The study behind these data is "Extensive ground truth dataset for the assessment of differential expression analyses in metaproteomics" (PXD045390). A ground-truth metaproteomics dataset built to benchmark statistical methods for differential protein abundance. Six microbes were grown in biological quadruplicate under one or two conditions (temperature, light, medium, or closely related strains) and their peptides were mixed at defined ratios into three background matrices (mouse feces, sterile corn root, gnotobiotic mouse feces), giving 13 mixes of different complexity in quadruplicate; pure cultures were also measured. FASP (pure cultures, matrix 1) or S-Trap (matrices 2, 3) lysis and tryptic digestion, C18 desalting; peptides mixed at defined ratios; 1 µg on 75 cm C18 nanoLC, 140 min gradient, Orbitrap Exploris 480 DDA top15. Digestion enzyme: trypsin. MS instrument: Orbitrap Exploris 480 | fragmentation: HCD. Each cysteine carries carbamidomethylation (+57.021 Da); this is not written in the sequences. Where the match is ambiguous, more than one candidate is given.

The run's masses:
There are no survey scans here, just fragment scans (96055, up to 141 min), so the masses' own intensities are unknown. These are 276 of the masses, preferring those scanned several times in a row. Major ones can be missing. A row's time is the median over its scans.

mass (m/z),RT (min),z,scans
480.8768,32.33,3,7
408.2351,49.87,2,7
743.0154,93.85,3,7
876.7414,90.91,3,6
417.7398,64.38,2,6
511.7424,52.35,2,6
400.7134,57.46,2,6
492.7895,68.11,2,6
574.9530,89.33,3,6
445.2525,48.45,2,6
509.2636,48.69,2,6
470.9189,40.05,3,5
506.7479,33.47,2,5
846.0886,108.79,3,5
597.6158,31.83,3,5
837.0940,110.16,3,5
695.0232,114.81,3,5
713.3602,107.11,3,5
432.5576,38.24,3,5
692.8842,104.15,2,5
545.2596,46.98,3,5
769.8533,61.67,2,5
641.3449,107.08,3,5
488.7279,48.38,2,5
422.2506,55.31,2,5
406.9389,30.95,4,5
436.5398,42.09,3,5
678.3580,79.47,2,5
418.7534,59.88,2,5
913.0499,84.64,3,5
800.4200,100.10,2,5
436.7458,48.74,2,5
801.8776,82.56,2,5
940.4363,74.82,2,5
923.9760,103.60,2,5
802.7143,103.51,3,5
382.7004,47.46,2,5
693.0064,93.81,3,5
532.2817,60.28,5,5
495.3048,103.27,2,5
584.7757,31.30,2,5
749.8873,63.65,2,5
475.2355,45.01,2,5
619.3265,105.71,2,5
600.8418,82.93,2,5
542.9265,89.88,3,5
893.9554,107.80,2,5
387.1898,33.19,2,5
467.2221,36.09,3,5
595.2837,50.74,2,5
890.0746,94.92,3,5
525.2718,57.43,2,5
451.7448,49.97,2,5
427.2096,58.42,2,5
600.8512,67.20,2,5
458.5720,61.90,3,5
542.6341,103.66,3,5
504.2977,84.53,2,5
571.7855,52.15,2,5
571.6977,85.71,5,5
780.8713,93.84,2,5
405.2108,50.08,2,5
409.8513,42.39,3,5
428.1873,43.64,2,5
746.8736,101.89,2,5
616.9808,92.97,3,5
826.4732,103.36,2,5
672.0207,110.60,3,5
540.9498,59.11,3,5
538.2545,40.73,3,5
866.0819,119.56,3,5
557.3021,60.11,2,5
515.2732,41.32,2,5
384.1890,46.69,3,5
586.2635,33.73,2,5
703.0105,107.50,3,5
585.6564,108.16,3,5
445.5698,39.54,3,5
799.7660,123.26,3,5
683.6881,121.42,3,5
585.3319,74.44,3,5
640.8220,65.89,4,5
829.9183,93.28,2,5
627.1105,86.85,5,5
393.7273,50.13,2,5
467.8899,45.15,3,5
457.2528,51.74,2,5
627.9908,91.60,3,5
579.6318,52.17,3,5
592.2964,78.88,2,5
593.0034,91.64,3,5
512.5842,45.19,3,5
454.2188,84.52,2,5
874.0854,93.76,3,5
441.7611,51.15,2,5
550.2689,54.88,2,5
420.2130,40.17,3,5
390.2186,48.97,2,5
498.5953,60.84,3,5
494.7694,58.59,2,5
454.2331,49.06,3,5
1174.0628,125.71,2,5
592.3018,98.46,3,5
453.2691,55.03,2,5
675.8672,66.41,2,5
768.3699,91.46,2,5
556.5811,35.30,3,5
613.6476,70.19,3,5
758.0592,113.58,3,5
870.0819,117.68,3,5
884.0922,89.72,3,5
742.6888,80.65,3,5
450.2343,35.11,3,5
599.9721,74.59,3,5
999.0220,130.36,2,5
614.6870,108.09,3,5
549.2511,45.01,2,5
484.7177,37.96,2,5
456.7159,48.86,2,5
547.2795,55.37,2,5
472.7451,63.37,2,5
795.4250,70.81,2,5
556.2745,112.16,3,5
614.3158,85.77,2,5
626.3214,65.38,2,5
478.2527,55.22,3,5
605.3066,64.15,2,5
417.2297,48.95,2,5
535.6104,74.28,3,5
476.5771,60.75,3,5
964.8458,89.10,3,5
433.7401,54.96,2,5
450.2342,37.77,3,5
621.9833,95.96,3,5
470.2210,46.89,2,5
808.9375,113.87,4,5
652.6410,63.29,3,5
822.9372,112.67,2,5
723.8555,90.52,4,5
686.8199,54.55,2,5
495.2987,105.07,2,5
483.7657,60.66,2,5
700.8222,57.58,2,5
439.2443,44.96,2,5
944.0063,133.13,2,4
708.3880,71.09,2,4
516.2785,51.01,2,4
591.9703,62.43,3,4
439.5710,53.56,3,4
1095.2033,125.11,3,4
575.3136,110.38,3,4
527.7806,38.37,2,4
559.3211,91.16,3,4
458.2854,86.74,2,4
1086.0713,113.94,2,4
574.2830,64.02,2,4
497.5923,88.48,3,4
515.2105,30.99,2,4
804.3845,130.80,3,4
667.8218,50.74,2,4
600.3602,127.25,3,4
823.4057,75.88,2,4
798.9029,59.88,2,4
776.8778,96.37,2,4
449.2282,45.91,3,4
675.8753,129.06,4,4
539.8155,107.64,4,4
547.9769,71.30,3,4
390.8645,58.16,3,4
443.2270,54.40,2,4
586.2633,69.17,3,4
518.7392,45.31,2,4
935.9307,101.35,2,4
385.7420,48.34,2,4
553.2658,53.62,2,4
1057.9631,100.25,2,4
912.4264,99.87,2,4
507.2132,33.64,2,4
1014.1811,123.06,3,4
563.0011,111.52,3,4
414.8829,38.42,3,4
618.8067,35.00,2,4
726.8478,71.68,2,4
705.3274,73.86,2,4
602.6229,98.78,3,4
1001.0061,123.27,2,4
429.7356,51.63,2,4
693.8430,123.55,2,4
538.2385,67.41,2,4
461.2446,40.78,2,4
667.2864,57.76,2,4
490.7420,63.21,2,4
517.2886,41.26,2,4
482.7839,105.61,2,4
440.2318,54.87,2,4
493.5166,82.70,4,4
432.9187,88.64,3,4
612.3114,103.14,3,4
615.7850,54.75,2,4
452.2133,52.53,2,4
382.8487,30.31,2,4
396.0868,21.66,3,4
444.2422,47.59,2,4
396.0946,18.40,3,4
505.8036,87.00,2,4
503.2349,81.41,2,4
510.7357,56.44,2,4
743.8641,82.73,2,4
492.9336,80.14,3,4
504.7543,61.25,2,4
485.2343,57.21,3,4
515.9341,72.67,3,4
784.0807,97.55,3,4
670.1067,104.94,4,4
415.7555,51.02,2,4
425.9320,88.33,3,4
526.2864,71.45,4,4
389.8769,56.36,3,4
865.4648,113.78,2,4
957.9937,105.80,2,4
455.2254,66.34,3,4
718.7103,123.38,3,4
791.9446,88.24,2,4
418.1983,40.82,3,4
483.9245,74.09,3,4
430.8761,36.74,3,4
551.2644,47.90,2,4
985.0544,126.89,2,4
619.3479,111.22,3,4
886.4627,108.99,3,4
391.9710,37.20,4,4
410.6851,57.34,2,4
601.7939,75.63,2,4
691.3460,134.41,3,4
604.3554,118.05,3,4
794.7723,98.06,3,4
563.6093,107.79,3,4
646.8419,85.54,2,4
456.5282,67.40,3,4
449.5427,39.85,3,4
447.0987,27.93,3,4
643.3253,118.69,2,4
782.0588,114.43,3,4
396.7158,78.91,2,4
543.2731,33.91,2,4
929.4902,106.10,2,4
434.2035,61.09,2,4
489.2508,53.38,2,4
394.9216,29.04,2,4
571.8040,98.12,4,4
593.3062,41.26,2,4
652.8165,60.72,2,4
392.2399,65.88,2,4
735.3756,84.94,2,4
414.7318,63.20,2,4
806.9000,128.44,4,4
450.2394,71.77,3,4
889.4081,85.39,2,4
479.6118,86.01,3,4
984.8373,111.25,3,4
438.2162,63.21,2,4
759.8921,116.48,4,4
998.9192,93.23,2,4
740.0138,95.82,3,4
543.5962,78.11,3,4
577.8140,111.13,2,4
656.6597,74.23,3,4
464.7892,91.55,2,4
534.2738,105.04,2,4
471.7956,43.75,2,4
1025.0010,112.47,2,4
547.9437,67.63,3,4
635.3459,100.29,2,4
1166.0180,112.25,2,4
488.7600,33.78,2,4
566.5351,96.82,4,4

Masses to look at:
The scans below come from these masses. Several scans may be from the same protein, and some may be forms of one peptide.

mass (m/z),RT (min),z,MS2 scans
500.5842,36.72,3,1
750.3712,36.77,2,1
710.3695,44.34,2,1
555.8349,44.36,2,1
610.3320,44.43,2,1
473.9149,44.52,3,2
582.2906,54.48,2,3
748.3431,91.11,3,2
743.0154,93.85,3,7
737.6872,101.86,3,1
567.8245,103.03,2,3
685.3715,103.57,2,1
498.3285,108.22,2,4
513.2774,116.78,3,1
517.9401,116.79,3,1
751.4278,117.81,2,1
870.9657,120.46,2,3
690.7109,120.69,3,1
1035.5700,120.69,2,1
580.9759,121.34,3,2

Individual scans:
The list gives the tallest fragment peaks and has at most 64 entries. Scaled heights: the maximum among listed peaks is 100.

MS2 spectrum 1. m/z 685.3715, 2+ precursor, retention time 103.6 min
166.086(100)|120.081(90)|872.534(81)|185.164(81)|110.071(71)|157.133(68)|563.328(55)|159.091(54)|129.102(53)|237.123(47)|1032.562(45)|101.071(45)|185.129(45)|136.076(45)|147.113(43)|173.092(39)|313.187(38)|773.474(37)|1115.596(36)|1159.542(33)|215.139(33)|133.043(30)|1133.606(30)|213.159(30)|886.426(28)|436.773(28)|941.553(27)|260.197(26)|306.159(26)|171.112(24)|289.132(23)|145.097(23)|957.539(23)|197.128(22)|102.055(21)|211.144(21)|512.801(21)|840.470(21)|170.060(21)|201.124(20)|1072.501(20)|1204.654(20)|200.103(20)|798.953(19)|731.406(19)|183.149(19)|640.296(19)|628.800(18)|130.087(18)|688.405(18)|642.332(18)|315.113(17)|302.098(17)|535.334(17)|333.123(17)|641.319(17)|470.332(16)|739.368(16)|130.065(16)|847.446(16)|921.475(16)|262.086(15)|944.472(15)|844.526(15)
Match: AIQLHPLVCTAF
Conf.: 0.99
Assignments:
y_1 166.086
y_2 237.123
y_8 944.472
b_2 185.129
b_3 313.187
b_5 563.328
b_7 773.474
b_8 872.534
b_8(2+) 436.773
b_9 1032.562
b_10 1133.606
b_11 1204.654
b_10-H2O 1115.596
a_2 157.133
a_5 535.334
internal CTA-H2O 315.113
internal CTA 333.123
internal PLVCTA 642.332
imm. Q 101.071
imm. H 110.071
imm. F 120.081
imm. C(cam) 133.043

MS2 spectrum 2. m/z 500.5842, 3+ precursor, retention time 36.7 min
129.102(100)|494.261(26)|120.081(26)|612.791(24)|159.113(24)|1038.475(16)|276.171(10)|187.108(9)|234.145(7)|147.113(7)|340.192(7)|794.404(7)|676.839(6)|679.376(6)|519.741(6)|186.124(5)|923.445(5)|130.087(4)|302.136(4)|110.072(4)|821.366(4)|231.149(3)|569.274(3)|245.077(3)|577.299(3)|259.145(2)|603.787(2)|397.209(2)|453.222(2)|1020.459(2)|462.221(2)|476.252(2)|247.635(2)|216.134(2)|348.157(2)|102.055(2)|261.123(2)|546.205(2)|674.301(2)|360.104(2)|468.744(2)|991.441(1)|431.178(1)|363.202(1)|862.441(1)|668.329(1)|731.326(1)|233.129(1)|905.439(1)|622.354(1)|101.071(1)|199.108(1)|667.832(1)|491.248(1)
Match: FKSVDEDGKPYSK
Conf.: 0.99
Assignments:
y_1 147.113
y_2 234.145
y_3 397.209
y_3(2+) 199.108
y_4 494.261
y_4(2+) 247.635
y_5 622.354
y_6 679.376
y_6(2+) 340.192
y_7 794.404
y_8 923.445
y_9 1038.475
y_9(2+) 519.741
y_10(2+) 569.274
y_11(2+) 612.791
y_12(2+) 676.839
b_2 276.171
b_3 363.202
b_5 577.299
b_7 821.366
y_1-H2O 129.102
y_1-NH3 130.087
y_2-H2O 216.134
y_4-H2O 476.252
y_8-H2O 905.439
y_8-H2O(2+) 453.222
y_9-H2O 1020.459
y_11-H2O(2+) 603.787
y_12-H2O(2+) 667.832
y_12-NH3(2+) 668.329
b_2-NH3 259.145
internal SV-CO 159.113
internal GK 186.124
internal SV 187.108
internal PY-CO 233.129
internal DE 245.077
internal PY 261.123
internal SVD 302.136
internal PYS 348.157
internal DED 360.104
internal SVDE 431.178
imm. E 102.055
imm. F 120.081

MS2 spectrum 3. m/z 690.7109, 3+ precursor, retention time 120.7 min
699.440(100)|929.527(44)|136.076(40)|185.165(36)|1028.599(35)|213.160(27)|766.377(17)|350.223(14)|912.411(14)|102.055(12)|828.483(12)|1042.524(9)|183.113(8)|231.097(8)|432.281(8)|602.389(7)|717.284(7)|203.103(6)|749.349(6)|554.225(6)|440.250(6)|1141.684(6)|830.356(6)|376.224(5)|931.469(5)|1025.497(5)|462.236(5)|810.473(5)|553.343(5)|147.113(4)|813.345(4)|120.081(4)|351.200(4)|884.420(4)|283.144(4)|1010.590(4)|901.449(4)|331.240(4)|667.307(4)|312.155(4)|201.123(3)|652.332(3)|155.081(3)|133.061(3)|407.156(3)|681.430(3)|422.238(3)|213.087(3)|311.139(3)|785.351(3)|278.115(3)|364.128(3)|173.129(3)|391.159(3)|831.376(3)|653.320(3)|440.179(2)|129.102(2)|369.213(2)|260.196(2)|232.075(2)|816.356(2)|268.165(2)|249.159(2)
Match: VLYFENYIVTEPGLTALK
Conf.: 0.99
Assignments:
y_1 147.113
y_2 260.196
y_4 432.281
y_6 602.389
y_7 699.440
y_7(2+) 350.223
y_8 828.483
y_9 929.527
y_10 1028.599
y_11 1141.684
b_2 213.160
b_3 376.224
b_5 652.332
b_6 766.377
b_8 1042.524
y_1-H2O 129.102
y_7-H2O 681.430
y_8-H2O 810.473
y_10-H2O 1010.590
b_6-NH3 749.349
b_7-NH3 912.411
b_8-NH3 1025.497
a_2 185.165
internal PG 155.081
internal VT-CO 173.129
internal VT-H2O 183.113
internal VT 201.123
internal TE-CO 203.103
internal TE-H2O 213.087
internal TE 231.097
internal PGL 268.165
internal NY 278.115
internal YF-CO 283.144
internal YF 311.139
internal PGLT 369.213
internal FEN 391.159
internal ENY 407.156
internal YFE 440.179
internal PGLTA 440.250
internal YFEN 554.225
imm. E 102.055
imm. F 120.081
imm. Y 136.076

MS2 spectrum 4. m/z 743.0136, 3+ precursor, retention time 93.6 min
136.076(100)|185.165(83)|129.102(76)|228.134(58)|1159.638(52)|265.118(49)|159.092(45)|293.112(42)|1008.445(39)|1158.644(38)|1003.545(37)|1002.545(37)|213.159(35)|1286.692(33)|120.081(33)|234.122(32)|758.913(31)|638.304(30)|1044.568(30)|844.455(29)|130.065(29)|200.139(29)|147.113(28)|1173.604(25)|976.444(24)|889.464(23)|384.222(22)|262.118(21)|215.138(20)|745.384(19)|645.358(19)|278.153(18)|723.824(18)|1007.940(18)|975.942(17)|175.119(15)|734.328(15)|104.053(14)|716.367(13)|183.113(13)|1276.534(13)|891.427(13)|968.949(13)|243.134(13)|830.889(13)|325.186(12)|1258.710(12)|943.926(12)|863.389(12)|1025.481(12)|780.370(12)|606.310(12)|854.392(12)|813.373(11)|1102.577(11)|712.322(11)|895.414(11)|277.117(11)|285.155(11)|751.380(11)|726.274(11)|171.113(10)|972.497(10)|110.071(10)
Match: IVENFMESGNRPEWM(+15.99)IMK
Conf.: 0.40
Lower-ranked matches: IVENFM(+15.99)ESGNRPEWMIMK [0.20]
These differ only in where the modification sits.
Assignments for the leading candidate:
y_1 147.113
y_2 278.153
y_16(2+) 1007.940
b_2 213.159
b_7 863.389
y_1-H2O 129.102
y_16-CH4SO(2+) 975.942
a_2 185.165
imm. M 104.053
imm. F 120.081
imm. W 159.092
y_16-CH4SO(2+) M+1 976.444
y_16(2+) M+1 1008.445
Likely co-fragmented peptide: AKLESLVDDLVQR [z=2] - y_1 175.119, b_2 200.139, y_6 745.384, y_7 844.455, y_9 1044.568, y_10 1173.604, y_11 1286.692

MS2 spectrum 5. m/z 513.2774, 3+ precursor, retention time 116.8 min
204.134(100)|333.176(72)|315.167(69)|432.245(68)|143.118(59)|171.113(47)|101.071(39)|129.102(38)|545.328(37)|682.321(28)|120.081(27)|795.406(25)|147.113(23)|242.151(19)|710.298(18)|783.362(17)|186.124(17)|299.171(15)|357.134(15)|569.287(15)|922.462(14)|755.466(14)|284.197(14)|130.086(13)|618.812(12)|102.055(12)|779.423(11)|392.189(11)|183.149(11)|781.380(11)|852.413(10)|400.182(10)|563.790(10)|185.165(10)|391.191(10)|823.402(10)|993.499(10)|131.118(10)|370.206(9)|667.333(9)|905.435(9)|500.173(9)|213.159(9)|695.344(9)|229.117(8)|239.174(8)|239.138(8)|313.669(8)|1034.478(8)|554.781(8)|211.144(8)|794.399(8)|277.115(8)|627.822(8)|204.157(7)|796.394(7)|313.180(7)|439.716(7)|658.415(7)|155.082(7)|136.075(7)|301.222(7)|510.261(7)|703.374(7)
Match: LGIQAFEPILVEGK and an aluminium ion in place of three protons (+23.958 Da), position not fixed by the fragments
Conf.: 0.90
Assignments:
y_1 147.113
y_2 204.134
y_3 333.176
y_4 432.245
y_5 545.328
y_6 658.415
y_7 755.466
y_10(2+) 563.790
y_11(2+) 627.822
b_2 171.113
b_3 284.197
b_7 783.362
b_9 993.499
y_1-H2O 129.102
y_1-NH3 130.086
y_2-H2O 186.124
y_3-H2O 315.167
y_10-H2O(2+) 554.781
y_11-H2O(2+) 618.812
a_2 143.118
internal PI-CO 183.149
internal LV-CO 185.165
internal PI 211.144
internal LV 213.159
internal VE 229.117
internal IQ 242.151
internal GIQ 299.171
internal GIQA 370.206
internal QAFE(+23.96) 500.173
imm. Q 101.071
imm. E 102.055
imm. F 120.081

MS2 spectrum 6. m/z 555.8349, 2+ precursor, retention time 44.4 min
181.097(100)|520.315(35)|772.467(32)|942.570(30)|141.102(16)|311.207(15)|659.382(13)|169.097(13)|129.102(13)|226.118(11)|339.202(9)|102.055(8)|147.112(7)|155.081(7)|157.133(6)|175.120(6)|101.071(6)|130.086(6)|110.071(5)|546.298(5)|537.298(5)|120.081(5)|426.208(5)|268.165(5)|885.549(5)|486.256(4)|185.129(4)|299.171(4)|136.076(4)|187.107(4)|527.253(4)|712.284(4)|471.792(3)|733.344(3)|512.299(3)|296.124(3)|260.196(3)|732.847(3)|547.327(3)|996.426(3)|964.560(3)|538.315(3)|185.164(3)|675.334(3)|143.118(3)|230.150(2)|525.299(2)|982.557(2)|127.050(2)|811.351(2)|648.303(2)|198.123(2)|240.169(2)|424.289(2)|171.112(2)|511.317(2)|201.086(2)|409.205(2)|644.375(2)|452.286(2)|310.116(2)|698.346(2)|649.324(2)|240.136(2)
Match: APGIIIRNEK
Conf.: 0.99
Assignments:
y_1 147.112
y_4 546.298
y_5 659.382
y_6 772.467
y_7 885.549
y_8 942.570
y_8(2+) 471.792
y_9(2+) 520.315
b_2 169.097
b_3 226.118
b_4 339.202
b_5 452.286
b_9 964.560
y_1-H2O 129.102
y_1-NH3 130.086
a_2 141.102
a_3 198.123
a_4 311.207
a_5 424.289
internal GI-CO 143.118
internal PG 155.081
internal GI 171.112
internal PGI 268.165
imm. E 102.055

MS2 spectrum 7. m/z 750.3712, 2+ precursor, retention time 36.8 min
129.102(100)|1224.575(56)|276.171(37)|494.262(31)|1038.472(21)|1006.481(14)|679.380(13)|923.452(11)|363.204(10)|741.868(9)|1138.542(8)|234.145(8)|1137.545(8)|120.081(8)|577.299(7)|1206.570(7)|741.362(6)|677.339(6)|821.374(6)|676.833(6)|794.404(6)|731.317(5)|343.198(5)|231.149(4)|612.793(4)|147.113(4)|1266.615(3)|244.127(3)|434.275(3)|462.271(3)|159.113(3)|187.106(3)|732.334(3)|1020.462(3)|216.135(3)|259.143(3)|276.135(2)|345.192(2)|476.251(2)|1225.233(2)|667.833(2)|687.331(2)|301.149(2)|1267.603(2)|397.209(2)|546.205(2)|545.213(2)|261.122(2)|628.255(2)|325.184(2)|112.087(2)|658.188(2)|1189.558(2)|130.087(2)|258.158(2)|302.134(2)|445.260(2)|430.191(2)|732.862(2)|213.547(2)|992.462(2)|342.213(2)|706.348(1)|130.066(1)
The same neutral mass as scan 2, in a different charge state and at about the same time. The peaks in common include scan 2's y_3, y_4, y_6, y_7, y_8, y_9, y_11(2+) and y_12(2+).
Match: FKSVDEDGKPYSK
Conf.: 0.99
Assignments:
y_1 147.113
y_2 234.145
y_3 397.209
y_4 494.262
y_6 679.380
y_7 794.404
y_8 923.452
y_9 1038.472
y_10 1137.545
y_11 1224.575
y_11(2+) 612.793
y_12(2+) 676.833
b_2 276.171
b_3 363.204
b_4 462.271
b_5 577.299
b_6 706.348
b_7 821.374
b_9 1006.481
b_11 1266.615
y_1-H2O 129.102
y_1-NH3 130.087
y_2-H2O 216.135
y_4-H2O 476.251
y_9-H2O 1020.462
y_11-H2O 1206.570
y_12-H2O(2+) 667.833
b_2-H2O 258.158
b_2-NH3 259.143
b_3-H2O 345.192
a_4 434.275
parent-H2O(2+) 741.362
parent-NH3(2+) 741.868
internal SV-CO 159.113
internal SV 187.106
internal PY 261.122
internal DGK 301.149
internal SVD 302.134
internal EDGK 430.191
imm. F 120.081
y_12(2+) M+1 677.339
y_10 M+1 1138.542

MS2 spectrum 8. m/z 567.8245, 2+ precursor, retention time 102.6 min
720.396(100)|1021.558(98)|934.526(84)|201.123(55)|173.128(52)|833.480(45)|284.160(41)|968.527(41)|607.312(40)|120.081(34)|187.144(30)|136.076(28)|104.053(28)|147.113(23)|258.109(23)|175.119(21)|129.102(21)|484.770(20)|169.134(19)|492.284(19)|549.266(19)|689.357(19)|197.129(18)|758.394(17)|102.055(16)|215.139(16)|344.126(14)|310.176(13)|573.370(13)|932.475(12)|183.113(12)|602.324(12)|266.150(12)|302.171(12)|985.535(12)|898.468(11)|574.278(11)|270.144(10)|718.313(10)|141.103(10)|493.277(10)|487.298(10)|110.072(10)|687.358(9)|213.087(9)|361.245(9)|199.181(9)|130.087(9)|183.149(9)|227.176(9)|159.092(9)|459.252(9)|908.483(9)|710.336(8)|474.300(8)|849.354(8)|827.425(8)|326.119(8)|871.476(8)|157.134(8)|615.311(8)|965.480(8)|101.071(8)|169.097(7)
Match: ISTLLDMTLK
Conf.: 0.99
Assignments:
y_1 147.113
y_3 361.245
y_4 492.284
y_5 607.312
y_6 720.396
y_7 833.480
y_8 934.526
y_9 1021.558
b_2 201.123
b_3 302.171
y_1-H2O 129.102
y_1-NH3 130.087
y_8-NH3(2+) 459.252
b_2-H2O 183.113
b_3-H2O 284.160
a_2 173.128
internal TL-CO 187.144
internal TL-H2O 197.129
internal LL-CO 199.181
internal TL 215.139
internal LL 227.176
imm. M 104.053
Likely co-fragmented peptide: ETMAADIPLAIDHFR [z=3] - y_1 175.119, y_5 687.358, y_6 758.394, y_7 871.476, y_8 968.527

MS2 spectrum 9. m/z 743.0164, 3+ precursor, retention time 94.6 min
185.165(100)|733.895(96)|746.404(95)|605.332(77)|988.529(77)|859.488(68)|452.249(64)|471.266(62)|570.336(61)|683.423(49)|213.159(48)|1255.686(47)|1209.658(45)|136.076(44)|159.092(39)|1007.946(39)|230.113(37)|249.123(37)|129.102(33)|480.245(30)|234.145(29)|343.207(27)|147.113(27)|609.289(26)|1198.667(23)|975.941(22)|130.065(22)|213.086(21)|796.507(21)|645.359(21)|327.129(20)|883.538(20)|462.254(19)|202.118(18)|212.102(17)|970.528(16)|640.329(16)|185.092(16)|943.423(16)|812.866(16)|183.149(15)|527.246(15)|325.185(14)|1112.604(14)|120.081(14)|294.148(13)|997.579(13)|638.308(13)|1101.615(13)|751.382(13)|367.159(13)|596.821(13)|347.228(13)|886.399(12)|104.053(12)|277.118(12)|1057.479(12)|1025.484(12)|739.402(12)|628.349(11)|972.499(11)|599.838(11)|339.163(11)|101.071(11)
Match: IVENFMESGNRPEWMIM(+15.99)K
Conf.: 0.80
Assignments:
y_1 147.113
y_2 294.148
y_13(2+) 812.866
y_14(2+) 886.399
y_15(2+) 943.423
y_16(2+) 1007.946
y_17(2+) 1057.479
b_2 213.159
y_1-H2O 129.102
y_2-NH3 277.118
y_16-CH4SO(2+) 975.941
y_17-CH4SO(2+) 1025.484
a_2 185.165
imm. M 104.053
imm. F 120.081
imm. W 159.092
Likely co-fragmented peptide: QTGPIEIGNIDLSK [z=2] - b_2 230.113, y_2 234.145, y_3 347.228, y_4 462.254, b_7 739.402, y_7 746.404, y_8 859.488, y_9 988.529, y_10 1101.615, y_11 1198.667, y_12 1255.686

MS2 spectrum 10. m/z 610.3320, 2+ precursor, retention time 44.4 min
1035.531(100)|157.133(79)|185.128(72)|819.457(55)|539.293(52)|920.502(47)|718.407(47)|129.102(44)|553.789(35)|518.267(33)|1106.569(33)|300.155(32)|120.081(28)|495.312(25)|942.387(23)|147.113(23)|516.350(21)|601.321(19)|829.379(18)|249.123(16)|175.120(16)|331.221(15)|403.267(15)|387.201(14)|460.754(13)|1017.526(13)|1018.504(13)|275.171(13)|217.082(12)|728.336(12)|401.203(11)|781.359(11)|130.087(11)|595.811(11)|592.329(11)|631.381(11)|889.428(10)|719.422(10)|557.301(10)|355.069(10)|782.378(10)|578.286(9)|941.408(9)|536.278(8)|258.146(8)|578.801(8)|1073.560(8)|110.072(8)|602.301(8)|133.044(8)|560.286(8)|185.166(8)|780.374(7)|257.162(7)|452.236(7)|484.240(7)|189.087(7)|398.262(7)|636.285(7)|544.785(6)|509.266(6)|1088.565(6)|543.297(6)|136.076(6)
Match: LADTTSDLKQK
Conf.: 0.99
Assignments:
y_1 147.113
y_2 275.171
y_3 403.267
y_4 516.350
y_5 631.381
y_6 718.407
y_7 819.457
y_8 920.502
y_8(2+) 460.754
y_9 1035.531
y_9(2+) 518.267
y_10 1106.569
y_10(2+) 553.789
b_2 185.128
b_3 300.155
b_4 401.203
y_1-H2O 129.102
y_1-NH3 130.087
y_2-H2O 257.162
y_2-NH3 258.146
y_9-H2O 1017.526
y_9-NH3 1018.504
y_9-H2O(2+) 509.266
y_10-H2O 1088.565
y_10-H2O(2+) 544.785
b_5-H2O 484.240
a_2 157.133
parent-H2O(2+) 601.321
internal TS 189.087
internal DT 217.082

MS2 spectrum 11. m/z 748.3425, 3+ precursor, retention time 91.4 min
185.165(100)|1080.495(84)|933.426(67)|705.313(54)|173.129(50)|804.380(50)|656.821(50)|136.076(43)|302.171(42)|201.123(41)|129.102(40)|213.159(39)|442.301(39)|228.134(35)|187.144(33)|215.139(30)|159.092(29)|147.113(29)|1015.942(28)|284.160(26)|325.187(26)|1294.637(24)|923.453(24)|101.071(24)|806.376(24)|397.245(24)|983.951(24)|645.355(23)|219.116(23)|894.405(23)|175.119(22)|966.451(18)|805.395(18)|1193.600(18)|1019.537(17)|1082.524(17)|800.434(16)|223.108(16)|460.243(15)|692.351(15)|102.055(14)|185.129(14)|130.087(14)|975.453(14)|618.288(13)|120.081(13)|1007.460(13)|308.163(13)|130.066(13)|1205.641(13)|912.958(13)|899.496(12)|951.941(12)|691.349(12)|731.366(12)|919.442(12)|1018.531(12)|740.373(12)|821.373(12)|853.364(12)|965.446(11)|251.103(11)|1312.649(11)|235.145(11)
Match: IVENFMESGNRPEWM(+15.99)IM(+15.99)K
Conf.: 0.75
Lower-ranked matches: IVENFM(+15.99)ESGNRPEWM(+15.99)IMK [0.05]; IVENFM(+15.99)ESGNRPEWMIM(+15.99)K [0.05]
These differ only in where the modification sits.
Assignments for the leading candidate:
y_1 147.113
y_7 966.451
y_14(2+) 894.405
y_16(2+) 1015.942
b_2 213.159
b_9 1007.460
b_16(2+) 975.453
y_1-H2O 129.102
y_1-NH3 130.087
y_6-CH4SO 805.395
y_16-CH4SO(2+) 983.951
a_2 185.165
imm. E 102.055
imm. F 120.081
imm. W 159.092
Likely co-fragmented peptide: TVTLFEVSDADAAR [z=2] - y_1 175.119, b_2 201.123, b_3 302.171, y_6 618.288, y_9 933.426, y_10 1080.495, y_12 1294.637

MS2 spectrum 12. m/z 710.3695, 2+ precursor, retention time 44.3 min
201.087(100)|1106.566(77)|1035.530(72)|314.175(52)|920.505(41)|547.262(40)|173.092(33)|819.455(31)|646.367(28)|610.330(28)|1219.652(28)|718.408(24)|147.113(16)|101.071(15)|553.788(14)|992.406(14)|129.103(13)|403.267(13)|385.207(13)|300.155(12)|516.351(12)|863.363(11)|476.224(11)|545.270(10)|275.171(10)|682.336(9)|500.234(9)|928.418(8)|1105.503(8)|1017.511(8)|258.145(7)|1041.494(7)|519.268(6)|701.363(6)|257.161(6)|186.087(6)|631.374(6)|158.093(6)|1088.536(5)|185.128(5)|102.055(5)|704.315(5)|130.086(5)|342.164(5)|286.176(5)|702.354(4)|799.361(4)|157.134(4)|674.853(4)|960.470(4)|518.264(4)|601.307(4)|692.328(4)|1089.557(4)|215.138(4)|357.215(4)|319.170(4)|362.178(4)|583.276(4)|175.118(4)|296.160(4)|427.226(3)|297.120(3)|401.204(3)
Compared with scan 10, the neutral mass is about 200.08 Da heavier. Shared peaks include scan 10's y_5, y_6, y_7, y_8, y_9, y_9(2+), y_10 and y_10(2+). Moved by the same mass: scan 10's b_2 to 385.207 (b_4 here), b_3 to 500.234 (b_5 here).
Match: AELADTTSDLKQK
Conf.: 0.99
Assignments:
y_1 147.113
y_2 275.171
y_3 403.267
y_4 516.351
y_5 631.374
y_6 718.408
y_7 819.455
y_8 920.505
y_9 1035.530
y_9(2+) 518.264
y_10 1106.566
y_10(2+) 553.788
y_11 1219.652
y_11(2+) 610.330
y_12(2+) 674.853
b_2 201.087
b_4 385.207
b_5 500.234
y_1-H2O 129.103
y_1-NH3 130.086
y_2-H2O 257.161
y_2-NH3 258.145
y_9-H2O 1017.511
y_10-NH3(2+) 545.270
b_3-H2O 296.160
b_6-H2O 583.276
a_2 173.092
a_3 286.176
a_4 357.215
parent-H2O(2+) 701.363
internal LA-CO 157.134
internal LA 185.128
internal LAD 300.155
internal LADT 401.204
imm. Q 101.071
imm. E 102.055
Likely co-fragmented peptide: NAQIEGNM(+15.99)PEGSR [z=2] - y_1 175.118, b_2 186.087, y_3 319.170, b_4 427.226, y_8 863.363, y_9 992.406

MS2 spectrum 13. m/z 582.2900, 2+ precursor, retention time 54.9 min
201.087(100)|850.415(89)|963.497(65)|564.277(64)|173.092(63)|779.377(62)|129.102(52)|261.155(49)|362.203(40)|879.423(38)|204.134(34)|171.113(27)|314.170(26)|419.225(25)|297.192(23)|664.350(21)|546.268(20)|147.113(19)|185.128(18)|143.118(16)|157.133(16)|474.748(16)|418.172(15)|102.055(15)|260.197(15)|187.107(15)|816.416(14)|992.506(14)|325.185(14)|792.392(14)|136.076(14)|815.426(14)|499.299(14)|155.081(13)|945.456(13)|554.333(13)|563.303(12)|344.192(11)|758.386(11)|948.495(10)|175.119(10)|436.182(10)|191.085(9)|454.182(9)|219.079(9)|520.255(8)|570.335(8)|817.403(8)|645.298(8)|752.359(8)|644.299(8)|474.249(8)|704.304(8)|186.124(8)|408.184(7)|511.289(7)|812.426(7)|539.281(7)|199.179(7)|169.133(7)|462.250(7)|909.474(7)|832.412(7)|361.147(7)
Compared with scan 12, the neutral mass is about 256.16 Da lighter. Shared peaks include that scan's b_2 and y_1. Shifted by that mass: that scan's y_4 to 260.197 (y_2 here), y_6 to 462.250 (y_4 here), y_7 to 563.303 (y_5 here), y_8 to 664.350 (y_6 here), y_9 to 779.377 (y_7 here).
Match: AELADTTSDLK
Conf.: 0.99
Assignments:
y_1 147.113
y_2 260.197
y_4 462.250
y_5 563.303
y_6 664.350
y_7 779.377
y_8 850.415
y_9 963.497
b_2 201.087
b_3 314.170
y_1-H2O 129.102
a_2 173.092
imm. E 102.055

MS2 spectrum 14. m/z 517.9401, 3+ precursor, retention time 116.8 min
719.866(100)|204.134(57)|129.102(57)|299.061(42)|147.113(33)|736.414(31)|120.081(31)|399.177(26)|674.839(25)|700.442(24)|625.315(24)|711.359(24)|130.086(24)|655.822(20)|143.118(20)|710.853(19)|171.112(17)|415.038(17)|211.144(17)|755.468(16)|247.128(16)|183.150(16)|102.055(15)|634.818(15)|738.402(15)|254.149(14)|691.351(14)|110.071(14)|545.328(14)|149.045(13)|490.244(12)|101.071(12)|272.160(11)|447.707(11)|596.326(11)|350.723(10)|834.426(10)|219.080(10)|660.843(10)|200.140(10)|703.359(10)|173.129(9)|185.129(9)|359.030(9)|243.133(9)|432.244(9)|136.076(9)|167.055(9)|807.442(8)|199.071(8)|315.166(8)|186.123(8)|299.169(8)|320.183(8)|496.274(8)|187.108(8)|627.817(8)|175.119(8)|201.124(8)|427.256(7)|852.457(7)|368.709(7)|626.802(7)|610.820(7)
Compared with scan 5, the neutral mass is about 13.99 Da heavier. The peaks in common include that scan's b_2, y_1, y_2, y_4, y_5 and y_7. Moved by the same mass, divided by the ion's charge: scan 5's y_11(2+) to 634.818.
Match: LGIQAFEPILVEGK plus a calcium ion in place of two protons (+37.947 Da), site not determined
Conf.: 0.90
Assignments:
y_1 147.113
y_2 204.134
y_4 432.244
y_5 545.328
y_7 755.468
y_11(2+) 634.818
y_12(2+) 691.351
y_13(2+) 719.866
b_2 171.112
y_1-H2O 129.102
y_1-NH3 130.086
y_2-H2O 186.123
y_2-NH3 187.108
y_3-H2O 315.166
y_13-H2O(2+) 710.853
y_13-NH3(2+) 711.359
a_2 143.118
internal GIQ 299.169
imm. Q 101.071
imm. E 102.055
imm. F 120.081

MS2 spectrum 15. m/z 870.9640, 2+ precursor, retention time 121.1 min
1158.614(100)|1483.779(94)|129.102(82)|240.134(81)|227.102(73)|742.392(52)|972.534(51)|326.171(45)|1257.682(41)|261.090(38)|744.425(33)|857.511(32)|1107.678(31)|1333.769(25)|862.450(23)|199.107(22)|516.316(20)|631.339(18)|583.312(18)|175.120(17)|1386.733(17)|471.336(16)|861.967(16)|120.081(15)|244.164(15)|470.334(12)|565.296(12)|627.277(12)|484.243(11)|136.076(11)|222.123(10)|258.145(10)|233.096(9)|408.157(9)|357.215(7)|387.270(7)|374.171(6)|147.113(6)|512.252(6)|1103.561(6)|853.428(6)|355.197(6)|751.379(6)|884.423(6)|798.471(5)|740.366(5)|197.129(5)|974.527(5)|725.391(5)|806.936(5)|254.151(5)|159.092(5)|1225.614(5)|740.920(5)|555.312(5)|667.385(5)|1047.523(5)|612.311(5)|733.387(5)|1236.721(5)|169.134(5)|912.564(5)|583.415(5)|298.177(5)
Match: EKPEVWDILDEVIR
Conf.: 0.99
Assignments:
y_1 175.120
y_3 387.270
y_4 516.316
y_5 631.339
y_6 744.425
y_7 857.511
y_8 972.534
y_9 1158.614
y_10 1257.682
y_11 1386.733
y_12 1483.779
y_12(2+) 742.392
b_2 258.145
b_3 355.197
b_4 484.243
b_5 583.312
b_7 884.423
b_10 1225.614
y_12-H2O(2+) 733.387
b_2-H2O 240.134
b_5-H2O 565.296
b_6-H2O 751.379
a_5 555.312
parent-H2O(2+) 861.967
parent-NH3(2+) 862.450
internal PE-CO 199.107
internal PE 227.102
internal PEV 326.171
internal PEVW 512.252
internal PEVWD 627.277
internal PEVWDI 740.366
imm. W 159.092

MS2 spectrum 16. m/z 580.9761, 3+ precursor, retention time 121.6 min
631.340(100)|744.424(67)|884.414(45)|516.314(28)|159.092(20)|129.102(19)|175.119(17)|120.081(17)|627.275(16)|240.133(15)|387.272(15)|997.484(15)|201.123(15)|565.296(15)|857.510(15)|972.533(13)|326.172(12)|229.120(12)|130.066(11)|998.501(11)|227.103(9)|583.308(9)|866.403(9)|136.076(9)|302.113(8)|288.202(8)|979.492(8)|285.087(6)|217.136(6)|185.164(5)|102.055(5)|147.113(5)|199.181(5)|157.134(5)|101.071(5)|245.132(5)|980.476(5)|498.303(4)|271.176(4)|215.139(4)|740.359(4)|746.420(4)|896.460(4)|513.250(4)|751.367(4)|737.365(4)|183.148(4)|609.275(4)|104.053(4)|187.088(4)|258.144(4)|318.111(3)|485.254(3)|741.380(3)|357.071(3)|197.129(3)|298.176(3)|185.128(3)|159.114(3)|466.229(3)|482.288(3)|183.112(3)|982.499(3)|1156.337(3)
The same neutral mass as scan 15, in a different charge state and at about the same time. The peaks in common include scan 15's b_7, y_1, y_3, y_4, y_5, y_6, y_7 and y_8.
Match: EKPEVWDILDEVIR
Conf.: 0.99
Assignments:
y_1 175.119
y_2 288.202
y_3 387.272
y_4 516.314
y_5 631.340
y_6 744.424
y_7 857.510
y_8 972.533
b_2 258.144
b_5 583.308
b_7 884.414
y_2-NH3 271.176
y_4-H2O 498.303
b_2-H2O 240.133
b_4-H2O 466.229
b_5-H2O 565.296
b_7-H2O 866.403
b_8-H2O 979.492
b_8-NH3 980.476
a_1 102.055
internal EV-CO 201.123
internal PE 227.103
internal EV 229.120
internal WD 302.113
internal PEV 326.172
internal PEVWD 627.275
internal PEVWDI 740.359
imm. W 159.092

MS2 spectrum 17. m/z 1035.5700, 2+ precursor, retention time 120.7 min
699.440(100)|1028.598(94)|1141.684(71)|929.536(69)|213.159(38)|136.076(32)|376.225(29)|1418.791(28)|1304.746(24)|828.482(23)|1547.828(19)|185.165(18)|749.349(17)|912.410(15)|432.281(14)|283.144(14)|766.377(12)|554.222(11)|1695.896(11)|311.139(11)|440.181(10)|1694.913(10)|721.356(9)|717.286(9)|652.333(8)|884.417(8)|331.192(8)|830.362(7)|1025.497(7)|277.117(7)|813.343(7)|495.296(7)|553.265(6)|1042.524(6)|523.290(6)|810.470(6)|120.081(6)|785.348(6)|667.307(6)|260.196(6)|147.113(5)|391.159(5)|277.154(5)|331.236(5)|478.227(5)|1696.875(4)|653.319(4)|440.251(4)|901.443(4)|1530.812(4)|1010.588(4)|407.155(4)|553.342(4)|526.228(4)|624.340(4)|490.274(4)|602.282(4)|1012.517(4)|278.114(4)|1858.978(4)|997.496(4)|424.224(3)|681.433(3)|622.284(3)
Same neutral mass as scan 3, in a different charge state and at about the same time. Recurring here: that scan's y_1, y_2, y_4, y_7, y_8, y_9, y_10 and y_11.
Match: VLYFENYIVTEPGLTALK
Conf.: 0.90
Assignments:
y_1 147.113
y_2 260.196
y_3 331.236
y_4 432.281
y_7 699.440
y_8 828.482
y_9 929.536
y_10 1028.598
y_11 1141.684
y_12 1304.746
y_13 1418.791
y_14 1547.828
y_15 1694.913
b_2 213.159
b_3 376.225
b_4 523.290
b_5 652.333
b_6 766.377
b_8 1042.524
y_7-H2O 681.433
y_8-H2O 810.470
y_10-H2O 1010.588
y_14-NH3 1530.812
b_6-NH3 749.349
b_7-NH3 912.410
b_8-NH3 1025.497
a_2 185.165
a_4 495.296
a_5 624.340
internal FE 277.117
internal LY 277.154
internal NY 278.114
internal YF-CO 283.144
internal YF 311.139
internal FEN 391.159
internal ENY 407.155
internal LYF 424.224
internal YFE 440.181
internal PGLTA 440.251
internal LYFE 553.265
internal YFEN 554.222
imm. F 120.081
imm. Y 136.076

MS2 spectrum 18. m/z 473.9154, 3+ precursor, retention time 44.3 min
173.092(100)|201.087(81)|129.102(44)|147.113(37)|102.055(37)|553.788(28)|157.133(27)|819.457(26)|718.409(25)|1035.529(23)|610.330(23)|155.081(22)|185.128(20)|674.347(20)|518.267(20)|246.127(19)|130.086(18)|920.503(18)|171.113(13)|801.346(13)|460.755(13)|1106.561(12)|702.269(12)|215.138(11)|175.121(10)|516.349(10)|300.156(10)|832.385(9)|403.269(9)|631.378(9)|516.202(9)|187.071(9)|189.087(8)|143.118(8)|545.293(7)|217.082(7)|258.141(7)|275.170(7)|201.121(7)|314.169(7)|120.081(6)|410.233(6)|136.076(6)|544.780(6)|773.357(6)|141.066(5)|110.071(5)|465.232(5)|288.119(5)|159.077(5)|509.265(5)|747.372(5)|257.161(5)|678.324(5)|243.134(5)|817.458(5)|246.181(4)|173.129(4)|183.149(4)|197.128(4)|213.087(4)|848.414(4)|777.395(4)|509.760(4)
The same neutral mass as scan 12, in a different charge state and at about the same time. The peaks in common include scan 12's y_6, y_7, y_8, y_9, y_9(2+), y_10, y_10(2+) and y_11(2+).
Match: AELADTTSDLKQK
Conf.: 0.99
Assignments:
y_1 147.113
y_2 275.170
y_3 403.269
y_4 516.349
y_5 631.378
y_6 718.409
y_7 819.457
y_7(2+) 410.233
y_8 920.503
y_8(2+) 460.755
y_9 1035.529
y_9(2+) 518.267
y_10 1106.561
y_10(2+) 553.788
y_11(2+) 610.330
b_2 201.087
b_3 314.169
y_1-H2O 129.102
y_1-NH3 130.086
y_2-H2O 257.161
y_2-NH3 258.141
y_9-H2O(2+) 509.265
y_9-NH3(2+) 509.760
y_10-H2O(2+) 544.780
a_2 173.092
internal LA-CO 157.133
internal AD-CO 159.077
internal LA 185.128
internal AD 187.071
internal TS 189.087
internal EL-CO 215.138
internal DT 217.082
internal EL 243.134
internal ADT 288.119
internal LAD 300.156
imm. E 102.055

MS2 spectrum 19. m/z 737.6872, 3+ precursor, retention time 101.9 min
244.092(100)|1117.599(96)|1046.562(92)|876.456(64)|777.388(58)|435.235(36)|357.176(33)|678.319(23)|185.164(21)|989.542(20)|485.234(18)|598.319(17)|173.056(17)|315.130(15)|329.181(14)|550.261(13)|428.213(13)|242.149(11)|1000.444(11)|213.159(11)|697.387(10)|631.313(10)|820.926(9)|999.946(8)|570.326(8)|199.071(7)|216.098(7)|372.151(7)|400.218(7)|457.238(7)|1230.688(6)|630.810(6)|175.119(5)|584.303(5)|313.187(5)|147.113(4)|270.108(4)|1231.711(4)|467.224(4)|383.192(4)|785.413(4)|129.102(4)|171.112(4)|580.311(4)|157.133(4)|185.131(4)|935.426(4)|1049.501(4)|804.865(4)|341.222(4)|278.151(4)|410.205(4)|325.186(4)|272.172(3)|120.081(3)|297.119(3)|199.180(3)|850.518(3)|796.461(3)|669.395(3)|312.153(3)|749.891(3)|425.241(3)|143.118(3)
Match: IVENFMESGNRPEWMIMK
Conf.: 0.90
Assignments:
y_1 147.113
y_2 278.151
y_10(2+) 631.313
y_13(2+) 804.865
y_15(2+) 935.426
y_16(2+) 999.946
b_2 213.159
y_1-H2O 129.102
a_2 185.164
imm. F 120.081
y_16(2+) M+1 1000.444
Likely co-fragmented peptide: DGAIAGLVVQDPYR [z=2] - b_2 173.056, y_1 175.119, b_3 244.092, b_4 357.176, b_5 428.213, y_3 435.235, b_6 485.234, y_4 550.261, b_7 598.319, y_5 678.319, b_8 697.387, y_6 777.388, b_9 796.461, y_7 876.456, y_8 989.542, y_9 1046.562, y_10 1117.599, y_11 1230.688

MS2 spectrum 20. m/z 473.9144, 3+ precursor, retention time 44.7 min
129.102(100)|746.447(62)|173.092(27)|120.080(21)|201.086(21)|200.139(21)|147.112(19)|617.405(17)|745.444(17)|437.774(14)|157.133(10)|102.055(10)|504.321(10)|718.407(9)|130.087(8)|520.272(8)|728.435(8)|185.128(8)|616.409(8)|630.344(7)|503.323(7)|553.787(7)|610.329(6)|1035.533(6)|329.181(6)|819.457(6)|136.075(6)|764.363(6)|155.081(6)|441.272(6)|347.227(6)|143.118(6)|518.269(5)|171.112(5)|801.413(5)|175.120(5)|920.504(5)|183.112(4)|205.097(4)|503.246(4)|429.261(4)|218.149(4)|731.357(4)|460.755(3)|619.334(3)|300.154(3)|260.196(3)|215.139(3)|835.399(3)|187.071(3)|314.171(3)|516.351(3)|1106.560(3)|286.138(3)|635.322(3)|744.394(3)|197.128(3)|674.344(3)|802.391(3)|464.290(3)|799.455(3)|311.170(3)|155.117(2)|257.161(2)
Same precursor as scan 18 and at about the same time. Recurring here: that scan's y_7, y_8, y_8(2+), y_9, y_9(2+), y_10, y_10(2+) and y_11(2+).
Match: AELADTTSDLKQK
Conf.: 0.99
Assignments:
y_1 147.112
y_4 516.351
y_6 718.407
y_7 819.457
y_8 920.504
y_8(2+) 460.755
y_9 1035.533
y_9(2+) 518.269
y_10 1106.560
y_10(2+) 553.787
y_11(2+) 610.329
b_2 201.086
b_3 314.171
y_1-H2O 129.102
y_1-NH3 130.087
y_2-H2O 257.161
a_2 173.092
internal LAD 300.154
imm. E 102.055

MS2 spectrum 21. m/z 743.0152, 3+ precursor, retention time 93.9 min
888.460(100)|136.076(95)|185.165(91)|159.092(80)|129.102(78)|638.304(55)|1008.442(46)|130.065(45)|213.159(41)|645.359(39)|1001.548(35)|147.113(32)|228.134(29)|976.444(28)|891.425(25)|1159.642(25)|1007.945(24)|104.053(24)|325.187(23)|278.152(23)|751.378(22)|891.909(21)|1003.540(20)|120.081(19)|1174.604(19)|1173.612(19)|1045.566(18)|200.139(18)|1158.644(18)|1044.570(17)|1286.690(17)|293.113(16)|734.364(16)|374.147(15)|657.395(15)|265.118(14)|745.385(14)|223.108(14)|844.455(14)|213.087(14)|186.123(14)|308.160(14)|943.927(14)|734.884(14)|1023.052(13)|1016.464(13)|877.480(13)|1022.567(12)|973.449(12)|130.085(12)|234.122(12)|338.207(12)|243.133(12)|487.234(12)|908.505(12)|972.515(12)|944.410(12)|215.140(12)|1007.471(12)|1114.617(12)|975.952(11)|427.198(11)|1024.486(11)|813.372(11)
Match: IVENFM(+15.99)ESGNRPEWMIMK
Conf.: 0.30
Lower-ranked matches: IVENFMESGNRPEWM(+15.99)IMK [0.30]
These differ only in where the modification sits.
Assignments for the leading candidate:
y_1 147.113
y_2 278.152
y_16(2+) 1007.945
b_2 213.159
y_1-H2O 129.102
y_1-NH3 130.085
y_16-CH4SO(2+) 975.952
b_11-H2O(2+) 638.304
a_2 185.165
imm. M 104.053
imm. F 120.081
imm. W 159.092
y_16(2+) M+1 1008.442

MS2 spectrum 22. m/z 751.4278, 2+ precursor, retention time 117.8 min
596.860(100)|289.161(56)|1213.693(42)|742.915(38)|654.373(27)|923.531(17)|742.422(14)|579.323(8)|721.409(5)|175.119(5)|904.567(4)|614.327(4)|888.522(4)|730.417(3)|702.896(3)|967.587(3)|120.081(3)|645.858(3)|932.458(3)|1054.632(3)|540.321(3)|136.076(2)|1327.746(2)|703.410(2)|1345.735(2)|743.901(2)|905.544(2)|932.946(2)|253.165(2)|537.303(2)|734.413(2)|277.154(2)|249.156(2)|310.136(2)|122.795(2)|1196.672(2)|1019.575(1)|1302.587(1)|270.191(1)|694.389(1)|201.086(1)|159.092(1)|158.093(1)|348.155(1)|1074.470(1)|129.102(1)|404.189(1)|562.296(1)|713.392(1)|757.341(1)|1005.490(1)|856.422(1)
Match: PPDLRPLVPLDGGR
Conf.: 0.99
Assignments:
y_1 175.119
y_3 289.161
y_4 404.189
y_6 614.327
y_7 713.392
y_9 923.531
y_10(2+) 540.321
y_11(2+) 596.860
y_12(2+) 654.373
y_13(2+) 702.896
b_3 310.136
b_5 579.323
b_8 888.522
b_11 1213.693
b_13 1327.746
y_1-NH3 158.093
y_12-NH3(2+) 645.858
y_13-NH3(2+) 694.389
b_5-NH3 562.296
b_9-H2O 967.587
b_11-NH3 1196.672
parent-H2O(2+) 742.422
parent-NH3(2+) 742.915
internal LR 270.191

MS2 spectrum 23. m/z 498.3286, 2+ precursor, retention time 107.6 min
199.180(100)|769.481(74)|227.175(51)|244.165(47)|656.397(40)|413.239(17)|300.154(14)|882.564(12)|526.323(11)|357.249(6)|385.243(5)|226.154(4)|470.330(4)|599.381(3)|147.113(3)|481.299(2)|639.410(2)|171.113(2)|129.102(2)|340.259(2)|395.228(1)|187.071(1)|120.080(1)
Match: LLIGELLPK
Conf.: 0.99
Assignments:
y_1 147.113
y_2 244.165
y_3 357.249
y_4 470.330
y_5 599.381
y_6 656.397
y_7 769.481
y_7(2+) 385.243
y_8 882.564
b_2 227.175
b_3 340.259
b_5 526.323
b_6 639.410
y_1-H2O 129.102
y_2-H2O 226.154
a_2 199.180
internal IG 171.113
internal GE 187.071
internal IGE 300.154
internal LIGE 413.239

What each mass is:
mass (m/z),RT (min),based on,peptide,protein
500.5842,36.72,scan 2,FKSVDEDGKPYSK,rpoC
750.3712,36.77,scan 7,FKSVDEDGKPYSK,rpoC
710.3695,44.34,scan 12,AELADTTSDLKQK,rpoC
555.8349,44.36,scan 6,APGIIIRNEK,rpoC
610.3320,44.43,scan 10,LADTTSDLKQK,rpoC
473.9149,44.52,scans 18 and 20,AELADTTSDLKQK,rpoC
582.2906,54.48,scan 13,AELADTTSDLK,rpoC
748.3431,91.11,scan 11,IVENFMESGNRPEWM(+15.99)IM(+15.99)K (site uncertain),rpoC
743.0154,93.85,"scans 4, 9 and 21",IVENFMESGNRPEWMIM(+15.99)K (uncertain),"rpoC, if the peptide is right"
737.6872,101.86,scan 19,IVENFMESGNRPEWMIMK,rpoC
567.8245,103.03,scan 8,ISTLLDMTLK,rpoC
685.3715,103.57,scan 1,AIQLHPLVCTAF,rpoC
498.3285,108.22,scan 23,LLIGELLPK,rpoC
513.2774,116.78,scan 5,"LGIQAFEPILVEGK plus an aluminium ion in place of three protons (+23.958 Da), site not determined",rpoC
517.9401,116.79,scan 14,LGIQAFEPILVEGK with a calcium ion in place of two protons (+37.947 Da); the site is not settled,rpoC
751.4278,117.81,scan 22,PPDLRPLVPLDGGR,rpoC
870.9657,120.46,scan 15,EKPEVWDILDEVIR,rpoC
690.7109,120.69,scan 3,VLYFENYIVTEPGLTALK,rpoC
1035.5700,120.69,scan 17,VLYFENYIVTEPGLTALK,rpoC
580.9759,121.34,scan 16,EKPEVWDILDEVIR,rpoC

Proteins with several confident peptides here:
- Scans 1, 2, 3, 5, 6, 7, 8, 10, 11, 12, 13, 14, 15, 16, 17, 18, 19, 20, 22 and 23: 13 peptides of DNA-directed RNA polymerase subunit beta' (rpoC, Q1MIE8, Rhizobium johnstonii). These scans cover residues 125-134, 139-156, 205-217, 225-242, 248-261, 289-298, 406-419, 434-459, 554-566 and 575-583 of its 1402 residues. Scans 4, 9 and 21 may belong here too.